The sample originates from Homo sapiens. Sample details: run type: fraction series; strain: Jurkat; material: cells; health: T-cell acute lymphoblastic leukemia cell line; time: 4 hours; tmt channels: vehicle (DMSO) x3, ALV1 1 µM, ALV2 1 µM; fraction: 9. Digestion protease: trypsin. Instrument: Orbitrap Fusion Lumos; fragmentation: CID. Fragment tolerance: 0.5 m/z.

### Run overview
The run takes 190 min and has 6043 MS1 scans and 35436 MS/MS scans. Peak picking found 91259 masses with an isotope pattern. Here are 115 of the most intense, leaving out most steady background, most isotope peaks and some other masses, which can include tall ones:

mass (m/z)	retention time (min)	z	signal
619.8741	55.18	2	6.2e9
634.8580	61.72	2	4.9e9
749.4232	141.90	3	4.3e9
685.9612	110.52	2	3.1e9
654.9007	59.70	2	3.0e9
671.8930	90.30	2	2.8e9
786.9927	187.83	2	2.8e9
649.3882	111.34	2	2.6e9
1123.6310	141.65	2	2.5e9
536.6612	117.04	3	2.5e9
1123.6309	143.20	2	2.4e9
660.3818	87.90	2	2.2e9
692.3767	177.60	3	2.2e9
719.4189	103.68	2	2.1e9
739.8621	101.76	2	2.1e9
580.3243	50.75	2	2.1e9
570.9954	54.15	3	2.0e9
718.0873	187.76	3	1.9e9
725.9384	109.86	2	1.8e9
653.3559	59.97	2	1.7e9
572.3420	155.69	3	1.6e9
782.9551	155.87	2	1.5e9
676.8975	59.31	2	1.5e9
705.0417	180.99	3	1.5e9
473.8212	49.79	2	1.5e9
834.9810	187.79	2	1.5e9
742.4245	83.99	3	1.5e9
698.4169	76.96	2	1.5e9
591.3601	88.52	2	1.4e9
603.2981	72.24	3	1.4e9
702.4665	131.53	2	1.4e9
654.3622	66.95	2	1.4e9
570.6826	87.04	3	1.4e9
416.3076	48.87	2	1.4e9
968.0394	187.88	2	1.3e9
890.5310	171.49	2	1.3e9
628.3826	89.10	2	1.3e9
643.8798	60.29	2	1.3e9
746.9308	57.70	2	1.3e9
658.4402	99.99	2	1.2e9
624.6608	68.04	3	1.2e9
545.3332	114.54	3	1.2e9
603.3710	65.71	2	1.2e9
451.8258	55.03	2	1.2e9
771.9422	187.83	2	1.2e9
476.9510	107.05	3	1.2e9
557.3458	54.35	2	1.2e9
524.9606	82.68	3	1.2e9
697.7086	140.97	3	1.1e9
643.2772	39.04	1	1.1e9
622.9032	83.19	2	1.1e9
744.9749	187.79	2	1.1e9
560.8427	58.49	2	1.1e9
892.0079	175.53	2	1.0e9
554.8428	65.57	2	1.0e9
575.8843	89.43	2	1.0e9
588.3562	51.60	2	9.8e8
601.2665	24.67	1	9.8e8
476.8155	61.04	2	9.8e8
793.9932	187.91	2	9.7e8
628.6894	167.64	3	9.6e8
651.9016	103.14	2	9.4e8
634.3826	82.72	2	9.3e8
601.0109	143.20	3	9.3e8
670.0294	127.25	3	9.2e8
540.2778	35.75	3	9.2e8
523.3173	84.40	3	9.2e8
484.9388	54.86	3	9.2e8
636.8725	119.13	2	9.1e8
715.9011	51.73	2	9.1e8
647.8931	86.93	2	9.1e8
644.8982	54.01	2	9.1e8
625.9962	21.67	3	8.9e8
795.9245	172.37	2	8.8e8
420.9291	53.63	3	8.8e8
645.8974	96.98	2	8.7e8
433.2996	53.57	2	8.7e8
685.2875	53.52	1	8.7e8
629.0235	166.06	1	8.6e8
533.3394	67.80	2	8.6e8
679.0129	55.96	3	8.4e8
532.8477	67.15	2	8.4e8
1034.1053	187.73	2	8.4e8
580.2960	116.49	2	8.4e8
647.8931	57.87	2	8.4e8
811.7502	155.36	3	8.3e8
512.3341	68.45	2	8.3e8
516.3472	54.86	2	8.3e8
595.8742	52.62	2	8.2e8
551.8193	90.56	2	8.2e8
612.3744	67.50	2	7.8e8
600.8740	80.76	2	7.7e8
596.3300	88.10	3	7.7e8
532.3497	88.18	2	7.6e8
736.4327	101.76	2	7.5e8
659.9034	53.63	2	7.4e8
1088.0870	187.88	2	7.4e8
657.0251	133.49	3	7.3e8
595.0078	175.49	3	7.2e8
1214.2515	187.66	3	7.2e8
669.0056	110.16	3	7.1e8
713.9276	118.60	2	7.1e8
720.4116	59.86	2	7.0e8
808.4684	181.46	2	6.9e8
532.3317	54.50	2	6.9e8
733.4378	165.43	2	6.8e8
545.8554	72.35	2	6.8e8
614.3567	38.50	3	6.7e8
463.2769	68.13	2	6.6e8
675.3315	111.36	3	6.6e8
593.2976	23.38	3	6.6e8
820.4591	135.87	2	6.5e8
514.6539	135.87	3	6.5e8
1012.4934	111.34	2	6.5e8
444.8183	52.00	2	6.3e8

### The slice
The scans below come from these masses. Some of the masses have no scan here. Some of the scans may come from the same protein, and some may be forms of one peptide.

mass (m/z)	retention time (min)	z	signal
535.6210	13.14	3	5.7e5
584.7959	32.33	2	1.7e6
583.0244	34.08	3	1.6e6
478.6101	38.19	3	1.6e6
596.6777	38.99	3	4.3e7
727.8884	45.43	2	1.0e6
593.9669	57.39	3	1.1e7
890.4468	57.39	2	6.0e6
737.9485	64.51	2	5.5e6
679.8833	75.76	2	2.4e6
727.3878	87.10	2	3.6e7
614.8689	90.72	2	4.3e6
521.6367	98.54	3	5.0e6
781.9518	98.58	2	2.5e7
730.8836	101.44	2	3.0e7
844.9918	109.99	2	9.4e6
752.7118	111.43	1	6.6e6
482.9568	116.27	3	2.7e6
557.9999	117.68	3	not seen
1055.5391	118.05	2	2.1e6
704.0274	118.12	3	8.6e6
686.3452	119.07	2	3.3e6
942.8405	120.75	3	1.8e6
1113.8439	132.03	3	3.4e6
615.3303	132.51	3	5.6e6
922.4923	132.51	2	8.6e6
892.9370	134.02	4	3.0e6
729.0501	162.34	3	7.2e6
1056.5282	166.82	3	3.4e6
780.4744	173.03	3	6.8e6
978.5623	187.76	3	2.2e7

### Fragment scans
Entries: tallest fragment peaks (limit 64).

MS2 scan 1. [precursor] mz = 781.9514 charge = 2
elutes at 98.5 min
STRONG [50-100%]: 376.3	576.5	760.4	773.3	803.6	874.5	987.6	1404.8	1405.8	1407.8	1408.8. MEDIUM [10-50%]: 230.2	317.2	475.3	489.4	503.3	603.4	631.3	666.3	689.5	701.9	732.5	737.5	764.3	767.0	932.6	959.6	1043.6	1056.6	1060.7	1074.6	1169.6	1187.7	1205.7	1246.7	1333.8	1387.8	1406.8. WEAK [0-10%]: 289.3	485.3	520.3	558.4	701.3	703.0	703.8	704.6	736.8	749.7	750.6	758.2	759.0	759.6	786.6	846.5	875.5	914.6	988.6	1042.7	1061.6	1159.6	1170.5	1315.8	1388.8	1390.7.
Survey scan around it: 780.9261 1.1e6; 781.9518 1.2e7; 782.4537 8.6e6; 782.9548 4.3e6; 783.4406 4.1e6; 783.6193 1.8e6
Interpreted peaks:
289.3 → a1
317.2 → b1
376.3 → y1
475.3 → a2
485.3 → b2-18
489.4 → y2
503.3 → b2
558.4 → y3-18
576.5 → y3
603.4 → a3
631.3 → b3
689.5 → y4
732.5 → a4
760.4 → b4
773.3 → precursor-18(2+)
786.6 → y5-17
803.6 → y5
846.5 → a5
874.5 → b5
875.5 → b5 13C
914.6 → y6-18
932.6 → y6
959.6 → a6
987.6 → b6
988.6 → b6 13C
1042.7 → y7-18
1043.6 → y7-17
1056.6 → b7-18
1060.7 → y7
1061.6 → y7 13C
1074.6 → b7
1159.6 → a8
1169.6 → b8-18
1170.5 → b8-18 13C
1187.7 → b8
1246.7 → y8
Hits:
- [+229.1629]-SWQENISLK[+229.1629] (almost certain)

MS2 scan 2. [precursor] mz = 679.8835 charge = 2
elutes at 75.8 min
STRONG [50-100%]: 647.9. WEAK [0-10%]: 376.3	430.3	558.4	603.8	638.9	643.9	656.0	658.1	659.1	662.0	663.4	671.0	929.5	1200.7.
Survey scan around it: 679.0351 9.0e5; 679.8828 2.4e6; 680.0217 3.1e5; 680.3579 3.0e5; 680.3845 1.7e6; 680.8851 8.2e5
Interpreted peaks:
376.3 → y1
430.3 → b2
558.4 → b3
671.0 → precursor-18(2+)
Hits:
- [+229.1629]-TVQMM[+15.9949]FK[+229.1629] (about even)
- [+229.1629]-TVQM[+15.9949]MFK[+229.1629] (less likely)

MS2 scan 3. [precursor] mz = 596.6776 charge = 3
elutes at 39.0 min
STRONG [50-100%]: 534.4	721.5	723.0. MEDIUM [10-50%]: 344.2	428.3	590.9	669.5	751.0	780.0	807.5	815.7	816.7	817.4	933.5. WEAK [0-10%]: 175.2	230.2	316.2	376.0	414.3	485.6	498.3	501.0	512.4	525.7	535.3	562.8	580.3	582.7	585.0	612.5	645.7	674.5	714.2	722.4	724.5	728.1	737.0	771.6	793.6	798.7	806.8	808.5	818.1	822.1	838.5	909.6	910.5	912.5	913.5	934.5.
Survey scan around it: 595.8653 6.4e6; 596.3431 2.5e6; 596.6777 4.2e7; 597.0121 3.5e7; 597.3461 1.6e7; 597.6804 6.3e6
Interpreted peaks:
175.2 → y1
316.2 → a1
344.2 → b1
428.3 → b4(2+)
534.4 → b6(2+)
562.8 → b7(2+)
590.9 → precursor-18(3+)
612.5 → b8(2+)
669.5 → b9(2+)
674.5 → y10(2+)
721.5 → y6
722.4 → y6 13C
723.0 → y11(2+)
751.0 → b10(2+)
807.5 → b11(2+)
933.5 → y8
934.5 → y8 13C
Hits:
- [+229.1629]-NPGK[+229.1629]PDGVNYIR (almost certain)

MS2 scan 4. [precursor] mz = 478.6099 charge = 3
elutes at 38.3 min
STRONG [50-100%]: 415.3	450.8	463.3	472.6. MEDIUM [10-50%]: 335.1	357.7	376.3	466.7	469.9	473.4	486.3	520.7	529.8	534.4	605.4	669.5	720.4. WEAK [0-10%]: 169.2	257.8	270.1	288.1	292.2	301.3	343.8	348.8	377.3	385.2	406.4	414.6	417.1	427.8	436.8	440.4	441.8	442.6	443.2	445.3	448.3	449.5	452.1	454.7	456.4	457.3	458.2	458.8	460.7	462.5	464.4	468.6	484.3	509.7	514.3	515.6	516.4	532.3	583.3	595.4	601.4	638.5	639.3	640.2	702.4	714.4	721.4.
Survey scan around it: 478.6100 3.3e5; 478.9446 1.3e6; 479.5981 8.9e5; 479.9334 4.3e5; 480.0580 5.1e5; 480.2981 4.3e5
Interpreted peaks:
301.3 → b3(2+)
348.8 → b4-18(2+)
357.7 → b4(2+)
376.3 → y1
415.3 → b5(2+)
445.3 → y2-18
450.8 → b6(2+)
463.3 → y2
464.4 → y2 13C
472.6 → precursor-18(3+)
486.3 → a2 or b7(2+)
514.3 → b2
516.4 → y3-18
529.8 → b8(2+) or y8(2+)
534.4 → y3
583.3 → b3-18
601.4 → b3
605.4 → y4
714.4 → b4
720.4 → y5
721.4 → y5 13C
Hits:
- [+229.1629]-FHSLDAASK[+229.1629] (almost certain)

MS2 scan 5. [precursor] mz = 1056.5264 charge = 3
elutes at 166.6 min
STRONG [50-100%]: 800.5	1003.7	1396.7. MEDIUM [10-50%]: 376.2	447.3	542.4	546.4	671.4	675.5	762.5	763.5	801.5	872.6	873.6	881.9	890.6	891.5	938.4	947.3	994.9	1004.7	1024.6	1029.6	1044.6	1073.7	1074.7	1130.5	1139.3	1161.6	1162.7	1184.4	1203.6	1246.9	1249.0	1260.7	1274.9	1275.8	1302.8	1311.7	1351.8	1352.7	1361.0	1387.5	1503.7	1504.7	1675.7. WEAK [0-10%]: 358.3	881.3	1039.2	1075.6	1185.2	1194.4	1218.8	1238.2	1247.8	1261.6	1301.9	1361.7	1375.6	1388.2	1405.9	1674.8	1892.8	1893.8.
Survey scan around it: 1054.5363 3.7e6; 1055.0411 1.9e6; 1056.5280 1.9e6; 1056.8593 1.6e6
Interpreted peaks:
376.2 → y1
447.3 → y2
542.4 → b3
546.4 → y3
671.4 → b4
675.5 → y4
762.5 → y5
763.5 → y5 13C
800.5 → b5
801.5 → b5 13C
881.9 → b14(2+)
890.6 → y6
891.5 → y6 13C
938.4 → b15-18(2+)
947.3 → b15(2+)
1003.7 → y7
1004.7 → y7 13C
1044.6 → b7
1074.7 → y8
1075.6 → y8 13C
1130.5 → b19-18(2+)
1139.3 → b19(2+)
1161.6 → y9
1162.7 → y9 13C
1203.6 → b20(2+)
1238.2 → b21-18(2+)
1246.9 → b21(2+)
1249.0 → y21(2+)
1260.7 → b9
1261.6 → b9 13C
1274.9 → y10
1302.8 → b22-18(2+)
1311.7 → b22(2+)
1361.0 → b23(2+)
1375.6 → b10
1396.7 → b24(2+)
1503.7 → b11
1504.7 → b11 13C
1675.7 → b13
1893.8 → b15
Hits:
- [+229.1629]-QLAEEPM[+15.9949]DTDQGN[+0.9840]SMLSAIQSEVAK[+229.1629] (about even)
- [+229.1629]-QLAEEPM[+15.9949]DTDQ[+0.9840]GNSMLSAIQSEVAK[+229.1629] (less likely)

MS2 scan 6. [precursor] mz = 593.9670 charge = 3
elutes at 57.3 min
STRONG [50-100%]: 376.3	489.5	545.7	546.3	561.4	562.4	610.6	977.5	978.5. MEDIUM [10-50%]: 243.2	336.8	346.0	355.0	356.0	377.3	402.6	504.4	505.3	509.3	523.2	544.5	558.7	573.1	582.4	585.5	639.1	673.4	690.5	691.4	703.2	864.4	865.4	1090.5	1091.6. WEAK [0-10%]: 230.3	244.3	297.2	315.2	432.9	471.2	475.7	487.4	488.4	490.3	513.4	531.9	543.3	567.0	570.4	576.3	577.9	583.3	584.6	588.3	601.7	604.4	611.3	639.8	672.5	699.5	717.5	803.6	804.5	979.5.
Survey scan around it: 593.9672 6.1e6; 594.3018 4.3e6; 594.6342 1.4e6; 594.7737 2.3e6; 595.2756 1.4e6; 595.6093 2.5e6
Interpreted peaks:
346.0 → y4(2+)
376.3 → y1
377.3 → y1 13C
402.6 → y5(2+)
432.9 → b5(2+)
487.4 → y2-17
489.5 → b6(2+)
504.4 → y2
543.3 → y3-18
545.7 → b7(2+)
561.4 → y3
588.3 → precursor-18(3+)
610.6 → b8(2+)
639.1 → b9(2+)
672.5 → y4-18
673.4 → y4-17
690.5 → y4
703.2 → b10(2+)
803.6 → y5
864.4 → b5
977.5 → b6
1090.5 → b7
Hits:
- [+229.1629]-DEDC[+57.0215]DLLEGQK[+229.1629] (almost certain)

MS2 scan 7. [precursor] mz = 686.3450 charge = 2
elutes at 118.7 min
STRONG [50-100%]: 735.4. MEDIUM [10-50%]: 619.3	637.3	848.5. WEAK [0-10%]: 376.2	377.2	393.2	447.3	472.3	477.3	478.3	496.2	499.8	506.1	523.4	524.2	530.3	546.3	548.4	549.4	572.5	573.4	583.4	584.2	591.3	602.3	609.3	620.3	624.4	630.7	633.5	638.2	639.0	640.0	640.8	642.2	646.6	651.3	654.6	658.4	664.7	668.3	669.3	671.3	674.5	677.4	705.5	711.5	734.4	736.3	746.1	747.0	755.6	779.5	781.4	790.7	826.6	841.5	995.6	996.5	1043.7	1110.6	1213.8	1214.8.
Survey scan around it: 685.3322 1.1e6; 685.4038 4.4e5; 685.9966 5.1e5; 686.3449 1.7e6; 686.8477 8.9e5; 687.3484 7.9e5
Interpreted peaks:
376.2 → y1
377.2 → b3
496.2 → a4
523.4 → y2
524.2 → b4
609.3 → a5
619.3 → b5-18
620.3 → b5-18 13C
637.3 → b5
638.2 → b5 13C
677.4 → precursor-18(2+)
734.4 → b6
735.4 → y4
736.3 → y4 13C
848.5 → y5
995.6 → y6
996.5 → b8
1110.6 → y7
Hits:
- TC[+57.0215]DFLPDFK[+229.1629] (almost certain)

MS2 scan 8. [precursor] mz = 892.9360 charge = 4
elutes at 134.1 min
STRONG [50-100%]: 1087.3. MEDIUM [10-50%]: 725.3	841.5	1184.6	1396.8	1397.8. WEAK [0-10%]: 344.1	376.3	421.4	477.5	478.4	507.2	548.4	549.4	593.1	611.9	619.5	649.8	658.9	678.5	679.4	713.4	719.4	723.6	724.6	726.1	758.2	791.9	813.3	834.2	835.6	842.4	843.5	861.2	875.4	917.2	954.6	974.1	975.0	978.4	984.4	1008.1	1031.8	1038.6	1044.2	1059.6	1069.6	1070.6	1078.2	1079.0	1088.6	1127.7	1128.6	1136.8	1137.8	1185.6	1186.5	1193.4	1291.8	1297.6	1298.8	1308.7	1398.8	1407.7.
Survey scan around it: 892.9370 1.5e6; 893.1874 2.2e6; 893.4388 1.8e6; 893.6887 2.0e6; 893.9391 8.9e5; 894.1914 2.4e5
Interpreted peaks:
477.5 → y2
548.4 → y3
619.5 → y4
678.5 → b4
679.4 → b4 13C
725.3 → y18(3+)
758.2 → y19(3+)
835.6 → y14(2+)
841.5 → b5
842.4 → b5 13C
917.2 → y15(2+)
954.6 → b6
974.1 → y16(2+)
1069.6 → b7
1070.6 → b7 13C
1078.2 → y18-18(2+)
1087.3 → y18(2+)
1136.8 → y19(2+)
1297.6 → b9
1396.8 → b10
1397.8 → b10 13C
Hits:
- [+229.1629]-TAFEYLDDIVPENYSHENSQGSSHAATK[+229.1629] (almost certain)

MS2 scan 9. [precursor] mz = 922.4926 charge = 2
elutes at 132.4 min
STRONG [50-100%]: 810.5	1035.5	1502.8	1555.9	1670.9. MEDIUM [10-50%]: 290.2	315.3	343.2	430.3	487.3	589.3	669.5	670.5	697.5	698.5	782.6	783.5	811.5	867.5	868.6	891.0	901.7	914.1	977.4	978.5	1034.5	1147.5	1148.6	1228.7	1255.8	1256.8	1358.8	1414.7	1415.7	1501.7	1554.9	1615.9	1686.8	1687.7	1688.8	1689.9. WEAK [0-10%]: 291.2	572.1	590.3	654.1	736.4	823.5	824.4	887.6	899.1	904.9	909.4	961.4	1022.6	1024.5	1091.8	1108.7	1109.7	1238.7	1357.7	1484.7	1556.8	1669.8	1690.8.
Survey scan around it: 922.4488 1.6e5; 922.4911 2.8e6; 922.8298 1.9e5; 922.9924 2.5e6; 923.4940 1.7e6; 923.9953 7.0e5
Interpreted peaks:
290.2 → y2
315.3 → a1
343.2 → b1
430.3 → b2
487.3 → b3
572.1 → y5-17
589.3 → y5
590.3 → y5 13C
669.5 → a5
697.5 → b5
698.5 → b5 13C
736.4 → y6
782.6 → a6
810.5 → b6
823.5 → y7
867.5 → b7
977.4 → y9
978.5 → y9 13C
1034.5 → y10
1108.7 → b10
1147.5 → y11
1238.7 → b11-17
1255.8 → b11
1357.7 → y13
1414.7 → y14
1484.7 → y15-17
1501.7 → y15
1554.9 → b14
1669.8 → b15
Hits:
- [+229.1629]-LSGPILGPGSFPSDDR (almost certain)

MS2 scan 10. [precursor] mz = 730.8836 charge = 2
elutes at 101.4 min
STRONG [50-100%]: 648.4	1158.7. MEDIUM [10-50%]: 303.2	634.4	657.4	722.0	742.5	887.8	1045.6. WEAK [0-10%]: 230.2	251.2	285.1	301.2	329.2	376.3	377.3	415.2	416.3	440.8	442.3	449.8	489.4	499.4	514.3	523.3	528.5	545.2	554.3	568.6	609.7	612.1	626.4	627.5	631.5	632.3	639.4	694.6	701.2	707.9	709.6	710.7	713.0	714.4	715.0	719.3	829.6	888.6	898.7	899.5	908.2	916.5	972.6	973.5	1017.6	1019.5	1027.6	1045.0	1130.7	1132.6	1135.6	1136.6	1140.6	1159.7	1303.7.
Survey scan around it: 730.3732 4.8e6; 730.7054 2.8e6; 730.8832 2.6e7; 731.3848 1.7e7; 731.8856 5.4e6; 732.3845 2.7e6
Interpreted peaks:
285.1 → y2-18
303.2 → y2
329.2 → b1
416.3 → y3
442.3 → b2
627.5 → b4
648.4 → b10(2+)
719.3 → y6
722.0 → precursor-18(2+)
742.5 → b5
829.6 → b6
899.5 → b7-17
916.5 → b7
1019.5 → y9
1045.6 → b8
1130.7 → a9
1132.6 → y10
1140.6 → b9-18
1158.7 → b9
1159.7 → b9 13C
Hits:
- [+229.1629]-VIGQDSSEIHF (almost certain)

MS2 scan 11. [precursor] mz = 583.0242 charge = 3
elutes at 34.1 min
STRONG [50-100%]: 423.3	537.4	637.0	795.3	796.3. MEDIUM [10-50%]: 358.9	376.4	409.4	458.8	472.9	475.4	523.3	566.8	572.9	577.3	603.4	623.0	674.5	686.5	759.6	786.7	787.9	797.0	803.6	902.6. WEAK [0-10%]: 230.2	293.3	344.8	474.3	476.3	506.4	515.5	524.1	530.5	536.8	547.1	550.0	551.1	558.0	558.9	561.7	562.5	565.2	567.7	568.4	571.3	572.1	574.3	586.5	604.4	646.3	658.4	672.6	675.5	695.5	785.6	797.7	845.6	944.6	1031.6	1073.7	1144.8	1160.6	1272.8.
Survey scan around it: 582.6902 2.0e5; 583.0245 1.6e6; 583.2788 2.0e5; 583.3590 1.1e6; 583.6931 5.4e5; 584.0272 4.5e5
Interpreted peaks:
358.9 → b2(2+)
376.4 → y1
423.3 → b3(2+)
472.9 → b4(2+)
475.4 → y2
476.3 → y2 13C
537.4 → b5(2+)
572.9 → b6(2+)
577.3 → precursor-18(3+)
586.5 → y3-17
603.4 → y3
604.4 → y3 13C
637.0 → b7(2+)
674.5 → y4
675.5 → y4 13C
686.5 → b8(2+)
785.6 → y5-18
803.6 → y5
845.6 → b3
902.6 → y6
944.6 → b4
1031.6 → y7
1073.7 → b5
1144.8 → b6
1160.6 → y8
1272.8 → b7
Hits:
- [+229.1629]-K[+229.1629]EEVEAQVK[+229.1629] (almost certain)

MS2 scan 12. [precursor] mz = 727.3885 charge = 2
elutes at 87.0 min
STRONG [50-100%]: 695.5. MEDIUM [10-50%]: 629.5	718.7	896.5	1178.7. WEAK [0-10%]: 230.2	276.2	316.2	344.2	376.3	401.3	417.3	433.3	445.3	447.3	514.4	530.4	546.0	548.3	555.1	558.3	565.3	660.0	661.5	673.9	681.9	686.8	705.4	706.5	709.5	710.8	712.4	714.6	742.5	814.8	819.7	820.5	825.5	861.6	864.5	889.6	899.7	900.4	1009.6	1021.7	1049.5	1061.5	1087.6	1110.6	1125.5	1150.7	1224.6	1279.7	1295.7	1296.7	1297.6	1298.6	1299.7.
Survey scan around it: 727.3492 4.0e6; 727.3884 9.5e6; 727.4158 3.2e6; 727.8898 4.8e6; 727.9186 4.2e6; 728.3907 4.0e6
Interpreted peaks:
276.2 → y2
344.2 → b1
445.3 → b2
558.3 → b3
565.3 → y4
629.5 → b4
695.5 → y5-17
712.4 → y5
718.7 → precursor-18(2+)
742.5 → b5
825.5 → y6
889.6 → b6
896.5 → y7
1009.6 → y8
1021.7 → a7
1049.5 → b7
1110.6 → y9
1178.7 → b8
1279.7 → b9
Hits:
- [+229.1629]-NTIAIFC[+57.0215]ETR (almost certain)

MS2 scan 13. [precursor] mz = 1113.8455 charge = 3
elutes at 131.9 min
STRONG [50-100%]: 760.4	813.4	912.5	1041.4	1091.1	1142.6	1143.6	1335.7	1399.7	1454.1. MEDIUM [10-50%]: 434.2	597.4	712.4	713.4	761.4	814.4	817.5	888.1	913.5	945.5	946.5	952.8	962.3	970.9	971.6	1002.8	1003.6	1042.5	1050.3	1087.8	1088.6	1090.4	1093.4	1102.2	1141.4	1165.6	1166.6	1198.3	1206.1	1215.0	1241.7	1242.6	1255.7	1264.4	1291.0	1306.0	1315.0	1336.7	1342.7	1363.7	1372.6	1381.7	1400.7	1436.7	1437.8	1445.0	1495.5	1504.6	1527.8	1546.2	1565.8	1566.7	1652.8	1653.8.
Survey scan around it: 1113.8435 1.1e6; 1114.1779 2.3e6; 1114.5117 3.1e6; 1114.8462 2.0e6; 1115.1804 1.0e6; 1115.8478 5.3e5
Interpreted peaks:
434.2 → y4
597.4 → y5
712.4 → y6
713.4 → y6 13C
760.4 → b4
761.4 → b4 13C
813.4 → y7
814.4 → y7 13C
817.5 → b5
888.1 → y17(2+)
912.5 → y8
913.5 → y8 13C
945.5 → b6
946.5 → b6 13C
952.8 → y18(2+)
970.9 → b16(2+)
1041.4 → y9
1042.5 → y9 13C
1050.3 → b18(2+)
1142.6 → y10
1143.6 → y10 13C
1165.6 → b8
1166.6 → b8 13C
1198.3 → y23(2+)
1215.0 → b21(2+)
1241.7 → y11
1242.6 → y11 13C
1264.4 → b22(2+)
1291.0 → y25(2+)
1315.0 → b23(2+)
1335.7 → b10
1336.7 → b10 13C
1342.7 → y12
1381.7 → y13-18
1399.7 → y13
1400.7 → y13 13C
1436.7 → b11
1437.8 → b11 13C
1454.1 → b25(2+)
1504.6 → b26(2+)
1527.8 → y15
1565.8 → b12
1566.7 → b12 13C
1652.8 → b13
1653.8 → b13 13C
Hits:
- [+229.1629]-C[+57.0215]C[+57.0215]PIGQGYGLTESC[+57.0215]GAGTVTEVTDYTTGR (almost certain)

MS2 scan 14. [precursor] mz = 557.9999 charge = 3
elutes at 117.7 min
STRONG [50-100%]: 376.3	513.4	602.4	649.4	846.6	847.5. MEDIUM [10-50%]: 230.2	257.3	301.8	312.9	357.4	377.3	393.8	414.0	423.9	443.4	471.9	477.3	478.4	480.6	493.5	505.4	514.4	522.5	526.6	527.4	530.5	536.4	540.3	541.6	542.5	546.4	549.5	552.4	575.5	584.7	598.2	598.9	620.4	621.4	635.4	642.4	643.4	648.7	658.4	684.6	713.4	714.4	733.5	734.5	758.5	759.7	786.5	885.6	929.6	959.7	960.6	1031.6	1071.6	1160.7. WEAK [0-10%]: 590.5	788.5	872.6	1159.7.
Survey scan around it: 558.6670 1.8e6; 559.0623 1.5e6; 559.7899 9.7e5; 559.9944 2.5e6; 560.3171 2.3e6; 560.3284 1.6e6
Interpreted peaks:
257.3 → y2(2+)
357.4 → y4(2+)
376.3 → y1
377.3 → y1 13C
414.0 → y5(2+)
423.9 → b5(2+)
477.3 → a2
480.6 → b6(2+)
505.4 → b2
513.4 → y2
514.4 → y2 13C
552.4 → precursor-18(3+)
584.7 → y8(2+)
602.4 → b3-18
620.4 → b3
621.4 → b3 13C
642.4 → y3
713.4 → y4
733.5 → b4
846.6 → b5
959.7 → b6
1159.7 → b8
Hits:
- [+229.1629]-QFDLLLAEHK[+229.1629] (almost certain)

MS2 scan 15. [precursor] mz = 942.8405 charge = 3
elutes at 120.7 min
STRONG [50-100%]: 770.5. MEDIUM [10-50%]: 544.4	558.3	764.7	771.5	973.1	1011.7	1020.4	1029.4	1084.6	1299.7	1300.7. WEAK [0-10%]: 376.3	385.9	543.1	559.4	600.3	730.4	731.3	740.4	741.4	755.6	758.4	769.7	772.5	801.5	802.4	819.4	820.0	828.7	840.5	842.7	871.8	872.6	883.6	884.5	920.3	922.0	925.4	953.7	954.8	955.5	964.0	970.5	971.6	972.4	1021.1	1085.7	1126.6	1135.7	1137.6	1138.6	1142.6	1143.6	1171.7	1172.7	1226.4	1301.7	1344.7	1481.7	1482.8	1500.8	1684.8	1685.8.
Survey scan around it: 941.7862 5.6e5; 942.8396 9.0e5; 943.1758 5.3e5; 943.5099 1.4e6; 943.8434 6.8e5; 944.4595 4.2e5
Interpreted peaks:
376.3 → y1
385.9 → y5(2+)
544.4 → y3
558.3 → b3
559.4 → b3 13C
764.7 → y13(2+)
770.5 → y5
771.5 → y5 13C
840.5 → b6
883.6 → y6
884.5 → y6 13C
970.5 → y7
971.6 → y7 13C
972.4 → b17(2+)
1020.4 → b18-18(2+)
1029.4 → b18(2+)
1084.6 → y8 or b8
1299.7 → b10
1300.7 → b10 13C
Hits:
- [+229.1629]-LSQPGQLMSQPSTASNSLPEPAK[+229.1629] (almost certain)

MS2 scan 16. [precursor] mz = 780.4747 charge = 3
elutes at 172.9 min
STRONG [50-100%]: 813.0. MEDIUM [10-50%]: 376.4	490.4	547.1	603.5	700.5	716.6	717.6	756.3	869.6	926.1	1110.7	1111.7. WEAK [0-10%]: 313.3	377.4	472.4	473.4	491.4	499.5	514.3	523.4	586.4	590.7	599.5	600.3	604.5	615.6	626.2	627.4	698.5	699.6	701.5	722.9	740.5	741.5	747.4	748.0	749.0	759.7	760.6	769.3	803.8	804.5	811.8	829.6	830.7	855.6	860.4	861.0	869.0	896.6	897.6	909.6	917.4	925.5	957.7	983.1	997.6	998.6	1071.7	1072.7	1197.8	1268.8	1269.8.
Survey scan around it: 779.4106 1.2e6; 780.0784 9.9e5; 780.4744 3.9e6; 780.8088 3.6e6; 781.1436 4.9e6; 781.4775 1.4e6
Interpreted peaks:
376.4 → y1
377.4 → y1 13C
472.4 → y2-18
473.4 → y2-17
490.4 → y2
491.4 → y2 13C
547.1 → b9-18(2+)
586.4 → y3-17
599.5 → b4
603.5 → y3
604.5 → y3 13C
615.6 → y9(2+)
698.5 → y4-18
700.5 → b5
701.5 → b5 13C
716.6 → y4
717.6 → y4 13C
756.3 → b13(2+)
813.0 → b14(2+)
829.6 → y5
830.7 → y5 13C
869.0 → b15(2+)
896.6 → b7
897.6 → b7 13C
957.7 → y6
997.6 → b8
998.6 → b8 13C
1071.7 → y7
1110.7 → b9
1197.8 → b10
1268.8 → b11
1269.8 → b11 13C
Hits:
- [+229.1629]-LGAQTPVTISANQIILNK[+229.1629] (almost certain)

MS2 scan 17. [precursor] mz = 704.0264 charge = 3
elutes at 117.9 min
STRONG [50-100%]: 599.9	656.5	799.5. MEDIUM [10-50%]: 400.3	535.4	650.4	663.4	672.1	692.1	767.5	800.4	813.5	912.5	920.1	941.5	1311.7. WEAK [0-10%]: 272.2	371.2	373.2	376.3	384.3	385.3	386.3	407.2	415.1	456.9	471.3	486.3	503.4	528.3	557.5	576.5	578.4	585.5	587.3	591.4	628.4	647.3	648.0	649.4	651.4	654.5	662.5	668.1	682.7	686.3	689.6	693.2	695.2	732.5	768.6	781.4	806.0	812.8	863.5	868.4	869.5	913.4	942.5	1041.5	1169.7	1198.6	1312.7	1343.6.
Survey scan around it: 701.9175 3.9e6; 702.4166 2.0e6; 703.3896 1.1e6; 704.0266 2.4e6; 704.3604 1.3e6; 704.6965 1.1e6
Interpreted peaks:
272.2 → y2
376.3 → a2
400.3 → y7(2+)
456.9 → y8(2+)
503.4 → b3
535.4 → b7(2+)
585.5 → y10(2+)
587.3 → y5
599.9 → b8(2+)
647.3 → b9-18(2+)
649.4 → y11(2+)
650.4 → b4
651.4 → b4 13C
656.5 → b9(2+)
781.4 → y7-18
799.5 → y7
800.4 → y7 13C
806.0 → b12(2+)
813.5 → b5
863.5 → b13(2+)
912.5 → y8
913.4 → y8 13C
920.1 → b14(2+)
941.5 → b6
942.5 → b6 13C
1041.5 → y9
1169.7 → y10
1198.6 → b8
1311.7 → b9
1312.7 → b9 13C
Hits:
- [+229.1629]-SSVFYQQELPDSDLPR (almost certain)

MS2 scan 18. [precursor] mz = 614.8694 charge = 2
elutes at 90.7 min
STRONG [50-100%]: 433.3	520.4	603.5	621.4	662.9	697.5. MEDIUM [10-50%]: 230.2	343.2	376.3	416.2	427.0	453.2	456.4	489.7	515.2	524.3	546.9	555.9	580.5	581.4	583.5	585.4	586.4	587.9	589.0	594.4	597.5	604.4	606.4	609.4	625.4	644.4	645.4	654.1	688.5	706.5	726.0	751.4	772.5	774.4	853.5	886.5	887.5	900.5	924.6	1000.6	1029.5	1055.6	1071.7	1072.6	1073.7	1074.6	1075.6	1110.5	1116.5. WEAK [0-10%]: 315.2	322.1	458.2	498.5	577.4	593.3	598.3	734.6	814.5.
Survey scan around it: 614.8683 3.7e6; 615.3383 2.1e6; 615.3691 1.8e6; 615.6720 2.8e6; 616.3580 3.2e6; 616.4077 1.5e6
Interpreted peaks:
315.2 → a1
343.2 → b1
456.4 → b2
585.4 → b3
644.4 → y6
886.5 → y8
Hits:
- [+229.1629]-IIEPVAAMR (highly likely)

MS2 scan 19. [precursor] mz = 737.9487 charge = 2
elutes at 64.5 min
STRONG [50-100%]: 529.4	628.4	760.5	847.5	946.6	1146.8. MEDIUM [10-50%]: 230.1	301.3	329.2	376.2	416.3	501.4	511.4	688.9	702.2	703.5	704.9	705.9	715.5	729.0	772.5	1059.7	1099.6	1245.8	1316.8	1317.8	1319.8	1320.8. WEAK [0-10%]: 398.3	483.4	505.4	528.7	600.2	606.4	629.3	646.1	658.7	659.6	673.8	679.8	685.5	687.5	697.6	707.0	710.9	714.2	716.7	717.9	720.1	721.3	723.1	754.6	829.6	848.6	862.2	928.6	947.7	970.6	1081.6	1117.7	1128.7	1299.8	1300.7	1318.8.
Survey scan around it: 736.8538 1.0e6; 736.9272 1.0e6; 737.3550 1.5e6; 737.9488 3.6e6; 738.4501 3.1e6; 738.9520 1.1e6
Interpreted peaks:
301.3 → a1
329.2 → b1
376.2 → y1
398.3 → b2-18
416.3 → b2
501.4 → a3
505.4 → y2
511.4 → b3-18
529.4 → b3
606.4 → y3
628.4 → b4
629.3 → b4 13C
685.5 → y4-18
687.5 → a5
697.6 → b5-18
703.5 → y4
715.5 → b5
716.7 → b5 13C
729.0 → precursor-18(2+)
754.6 → b6-18
760.5 → y5
772.5 → b6
829.6 → y6-18
847.5 → y6
848.6 → y6 13C
928.6 → y7-18
946.6 → y7
947.7 → y7 13C
970.6 → b8
1059.7 → y8
1081.6 → b9-18
1099.6 → b9
1128.7 → y9-18
1146.8 → y9
Hits:
- [+229.1629]-VSIVSGPTEK[+229.1629] (almost certain)

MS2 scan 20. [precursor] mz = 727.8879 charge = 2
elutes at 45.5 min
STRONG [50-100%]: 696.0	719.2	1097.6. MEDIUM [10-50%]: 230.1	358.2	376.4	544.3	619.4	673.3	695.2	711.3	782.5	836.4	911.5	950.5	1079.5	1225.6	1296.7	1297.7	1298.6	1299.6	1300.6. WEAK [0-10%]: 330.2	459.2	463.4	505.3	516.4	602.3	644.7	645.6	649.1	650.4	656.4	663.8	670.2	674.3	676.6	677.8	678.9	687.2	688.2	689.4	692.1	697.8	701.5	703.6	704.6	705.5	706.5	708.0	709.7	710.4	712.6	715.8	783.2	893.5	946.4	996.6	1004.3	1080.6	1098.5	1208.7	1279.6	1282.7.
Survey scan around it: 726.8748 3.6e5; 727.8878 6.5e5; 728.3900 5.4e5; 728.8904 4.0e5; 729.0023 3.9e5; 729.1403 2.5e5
Interpreted peaks:
330.2 → a1
358.2 → b1
376.4 → y1
505.3 → y2
516.4 → a2
544.3 → b2
602.3 → y3-17
619.4 → y3
656.4 → b3-17
673.3 → b3
674.3 → b3 13C
719.2 → precursor-18(2+)
782.5 → y4
836.4 → b4
893.5 → y5-18
911.5 → y5
950.5 → b5
1079.5 → b6
1097.6 → y6
1098.5 → y6 13C
Hits:
- [+229.1629]-QWEYNEK[+229.1629] (almost certain)

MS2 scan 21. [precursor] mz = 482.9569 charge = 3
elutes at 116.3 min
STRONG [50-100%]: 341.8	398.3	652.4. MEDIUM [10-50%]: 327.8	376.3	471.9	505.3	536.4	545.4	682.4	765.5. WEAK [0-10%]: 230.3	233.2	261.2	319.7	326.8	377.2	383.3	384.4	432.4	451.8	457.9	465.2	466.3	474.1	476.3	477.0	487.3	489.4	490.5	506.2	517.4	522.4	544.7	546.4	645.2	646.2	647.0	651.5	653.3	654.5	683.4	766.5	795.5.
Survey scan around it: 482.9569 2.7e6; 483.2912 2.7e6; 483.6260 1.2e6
Interpreted peaks:
326.8 → y3(2+)
341.8 → b4(2+)
376.3 → y1
377.2 → y1 13C
383.3 → y4(2+)
398.3 → b5(2+)
451.8 → y5(2+)
471.9 → b6(2+)
477.0 → precursor-18(3+)
505.3 → y2
506.2 → y2 13C
536.4 → b7(2+)
545.4 → b3
546.4 → b3 13C
652.4 → y3
653.3 → y3 13C
682.4 → b4
683.4 → b4 13C
765.5 → y4
766.5 → y4 13C
795.5 → b5
Hits:
- [+229.1629]-AMLHLFEK[+229.1629] (almost certain)

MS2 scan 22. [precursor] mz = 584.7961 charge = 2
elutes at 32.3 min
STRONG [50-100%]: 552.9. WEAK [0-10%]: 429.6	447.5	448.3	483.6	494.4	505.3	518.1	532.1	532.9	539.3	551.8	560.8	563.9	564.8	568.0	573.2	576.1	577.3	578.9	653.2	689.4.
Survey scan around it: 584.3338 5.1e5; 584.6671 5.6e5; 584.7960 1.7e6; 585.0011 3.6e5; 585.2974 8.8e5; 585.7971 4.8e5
Interpreted peaks:
576.1 → precursor-18(2+)
Hits:
- [+229.1629]-M[+15.9949]AC[+57.0215]LLC[+57.0215]R (highly likely)

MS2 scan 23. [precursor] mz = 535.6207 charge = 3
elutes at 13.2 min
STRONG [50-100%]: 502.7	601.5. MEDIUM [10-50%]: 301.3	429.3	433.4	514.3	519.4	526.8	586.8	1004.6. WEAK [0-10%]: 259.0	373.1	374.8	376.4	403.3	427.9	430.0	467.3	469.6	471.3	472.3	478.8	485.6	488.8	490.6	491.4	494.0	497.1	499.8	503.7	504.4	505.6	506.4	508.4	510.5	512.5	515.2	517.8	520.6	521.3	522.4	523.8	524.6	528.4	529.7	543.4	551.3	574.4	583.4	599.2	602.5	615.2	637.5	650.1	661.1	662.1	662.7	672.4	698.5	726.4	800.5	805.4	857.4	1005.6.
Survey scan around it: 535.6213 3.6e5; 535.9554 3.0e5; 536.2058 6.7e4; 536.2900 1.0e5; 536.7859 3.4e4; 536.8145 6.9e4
Interpreted peaks:
301.3 → y4(2+)
374.8 → y5(2+)
376.4 → y1
403.3 → y6(2+)
429.3 → b7(2+)
433.4 → y2
467.3 → y7(2+)
494.0 → b8-18(2+)
502.7 → b8(2+)
504.4 → y3
543.4 → b4
551.3 → b9(2+)
586.8 → b10(2+)
601.5 → y4
602.5 → y4 13C
672.4 → b5
800.5 → b6
857.4 → b7
1004.6 → b8
1005.6 → b8 13C
Hits:
- [+229.1629]-GAGQEQGM[+15.9949]PAGK[+229.1629] (almost certain)

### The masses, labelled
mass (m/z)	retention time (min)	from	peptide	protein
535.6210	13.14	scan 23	[+229.1629]-GAGQEQGM[+15.9949]PAGK[+229.1629]	RBM19
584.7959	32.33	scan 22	[+229.1629]-M[+15.9949]AC[+57.0215]LLC[+57.0215]R	RBM5
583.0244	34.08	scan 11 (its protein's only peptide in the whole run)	[+229.1629]-K[+229.1629]EEVEAQVK[+229.1629]	UNKL (or a close relative) (rests on one peptide)
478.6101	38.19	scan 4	[+229.1629]-FHSLDAASK[+229.1629]	ALMS1
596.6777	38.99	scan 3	[+229.1629]-NPGK[+229.1629]PDGVNYIR	JAM3
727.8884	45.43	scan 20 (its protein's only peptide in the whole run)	[+229.1629]-QWEYNEK[+229.1629]	MED12L (rests on one peptide)
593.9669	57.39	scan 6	[+229.1629]-DEDC[+57.0215]DLLEGQK[+229.1629]	ODR4
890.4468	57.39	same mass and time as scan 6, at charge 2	[+229.1629]-DEDC[+57.0215]DLLEGQK[+229.1629]	ODR4
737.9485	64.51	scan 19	[+229.1629]-VSIVSGPTEK[+229.1629]	ALMS1
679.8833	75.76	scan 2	[+229.1629]-TVQMM[+15.9949]FK[+229.1629] (site uncertain)	SERPINB8
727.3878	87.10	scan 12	[+229.1629]-NTIAIFC[+57.0215]ETR	ACSL4
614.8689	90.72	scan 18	[+229.1629]-IIEPVAAMR	KMT2D
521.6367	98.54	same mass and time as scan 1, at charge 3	[+229.1629]-SWQENISLK[+229.1629]	IGHMBP2
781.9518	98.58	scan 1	[+229.1629]-SWQENISLK[+229.1629]	IGHMBP2
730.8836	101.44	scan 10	[+229.1629]-VIGQDSSEIHF	SUMO1 (or a close relative)
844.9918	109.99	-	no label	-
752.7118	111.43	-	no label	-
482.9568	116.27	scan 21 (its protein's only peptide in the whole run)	[+229.1629]-AMLHLFEK[+229.1629]	FANCC (rests on one peptide)
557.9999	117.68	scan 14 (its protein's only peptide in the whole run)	[+229.1629]-QFDLLLAEHK[+229.1629]	ATXN7L1 (rests on one peptide)
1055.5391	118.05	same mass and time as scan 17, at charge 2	[+229.1629]-SSVFYQQELPDSDLPR	ALMS1
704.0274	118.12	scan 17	[+229.1629]-SSVFYQQELPDSDLPR	ALMS1
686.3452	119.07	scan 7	TC[+57.0215]DFLPDFK[+229.1629]	SERPINB8
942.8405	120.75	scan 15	[+229.1629]-LSQPGQLMSQPSTASNSLPEPAK[+229.1629]	IKBKB
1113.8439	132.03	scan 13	[+229.1629]-C[+57.0215]C[+57.0215]PIGQGYGLTESC[+57.0215]GAGTVTEVTDYTTGR	ACSL4
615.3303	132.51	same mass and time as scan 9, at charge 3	[+229.1629]-LSGPILGPGSFPSDDR	KMT2D
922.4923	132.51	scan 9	[+229.1629]-LSGPILGPGSFPSDDR	KMT2D
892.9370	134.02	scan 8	[+229.1629]-TAFEYLDDIVPENYSHENSQGSSHAATK[+229.1629]	IGHMBP2
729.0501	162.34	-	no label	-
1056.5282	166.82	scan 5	[+229.1629]-QLAEEPM[+15.9949]DTDQGN[+0.9840]SMLSAIQSEVAK[+229.1629] (site uncertain)	a variant or close relative of UCHL5
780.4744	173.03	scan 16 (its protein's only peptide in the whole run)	[+229.1629]-LGAQTPVTISANQIILNK[+229.1629]	LIN54 (rests on one peptide)
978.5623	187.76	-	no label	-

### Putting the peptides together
- Scans 1 and 8: 2 peptides of DNA-binding protein SMUBP-2 (IGHMBP2, P38935). These scans cover residues 30-38 and 638-665 of its 993 residues.
- Scans 2 and 7: 2 peptides of Serpin B8 (SERPINB8, P50452). These scans cover residues 97-105 and 193-199 of its 374 residues.
- Scans 4, 17 and 19: 3 peptides of Centrosome-associated protein ALMS1 (ALMS1, Q8TCU4). These scans cover residues 961-976, 1597-1606 and 3068-3076 of its 4168 residues.
- Scans 9 and 18: 2 peptides of Histone-lysine N-methyltransferase 2D (KMT2D, O14686). These scans cover residues 2756-2771 and 5267-5275 of its 5537 residues.
- Scans 12 and 13: 2 peptides of Long-chain-fatty-acid--CoA ligase 4 (ACSL4, O60488). These scans cover residues 151-160 and 459-487 of its 711 residues.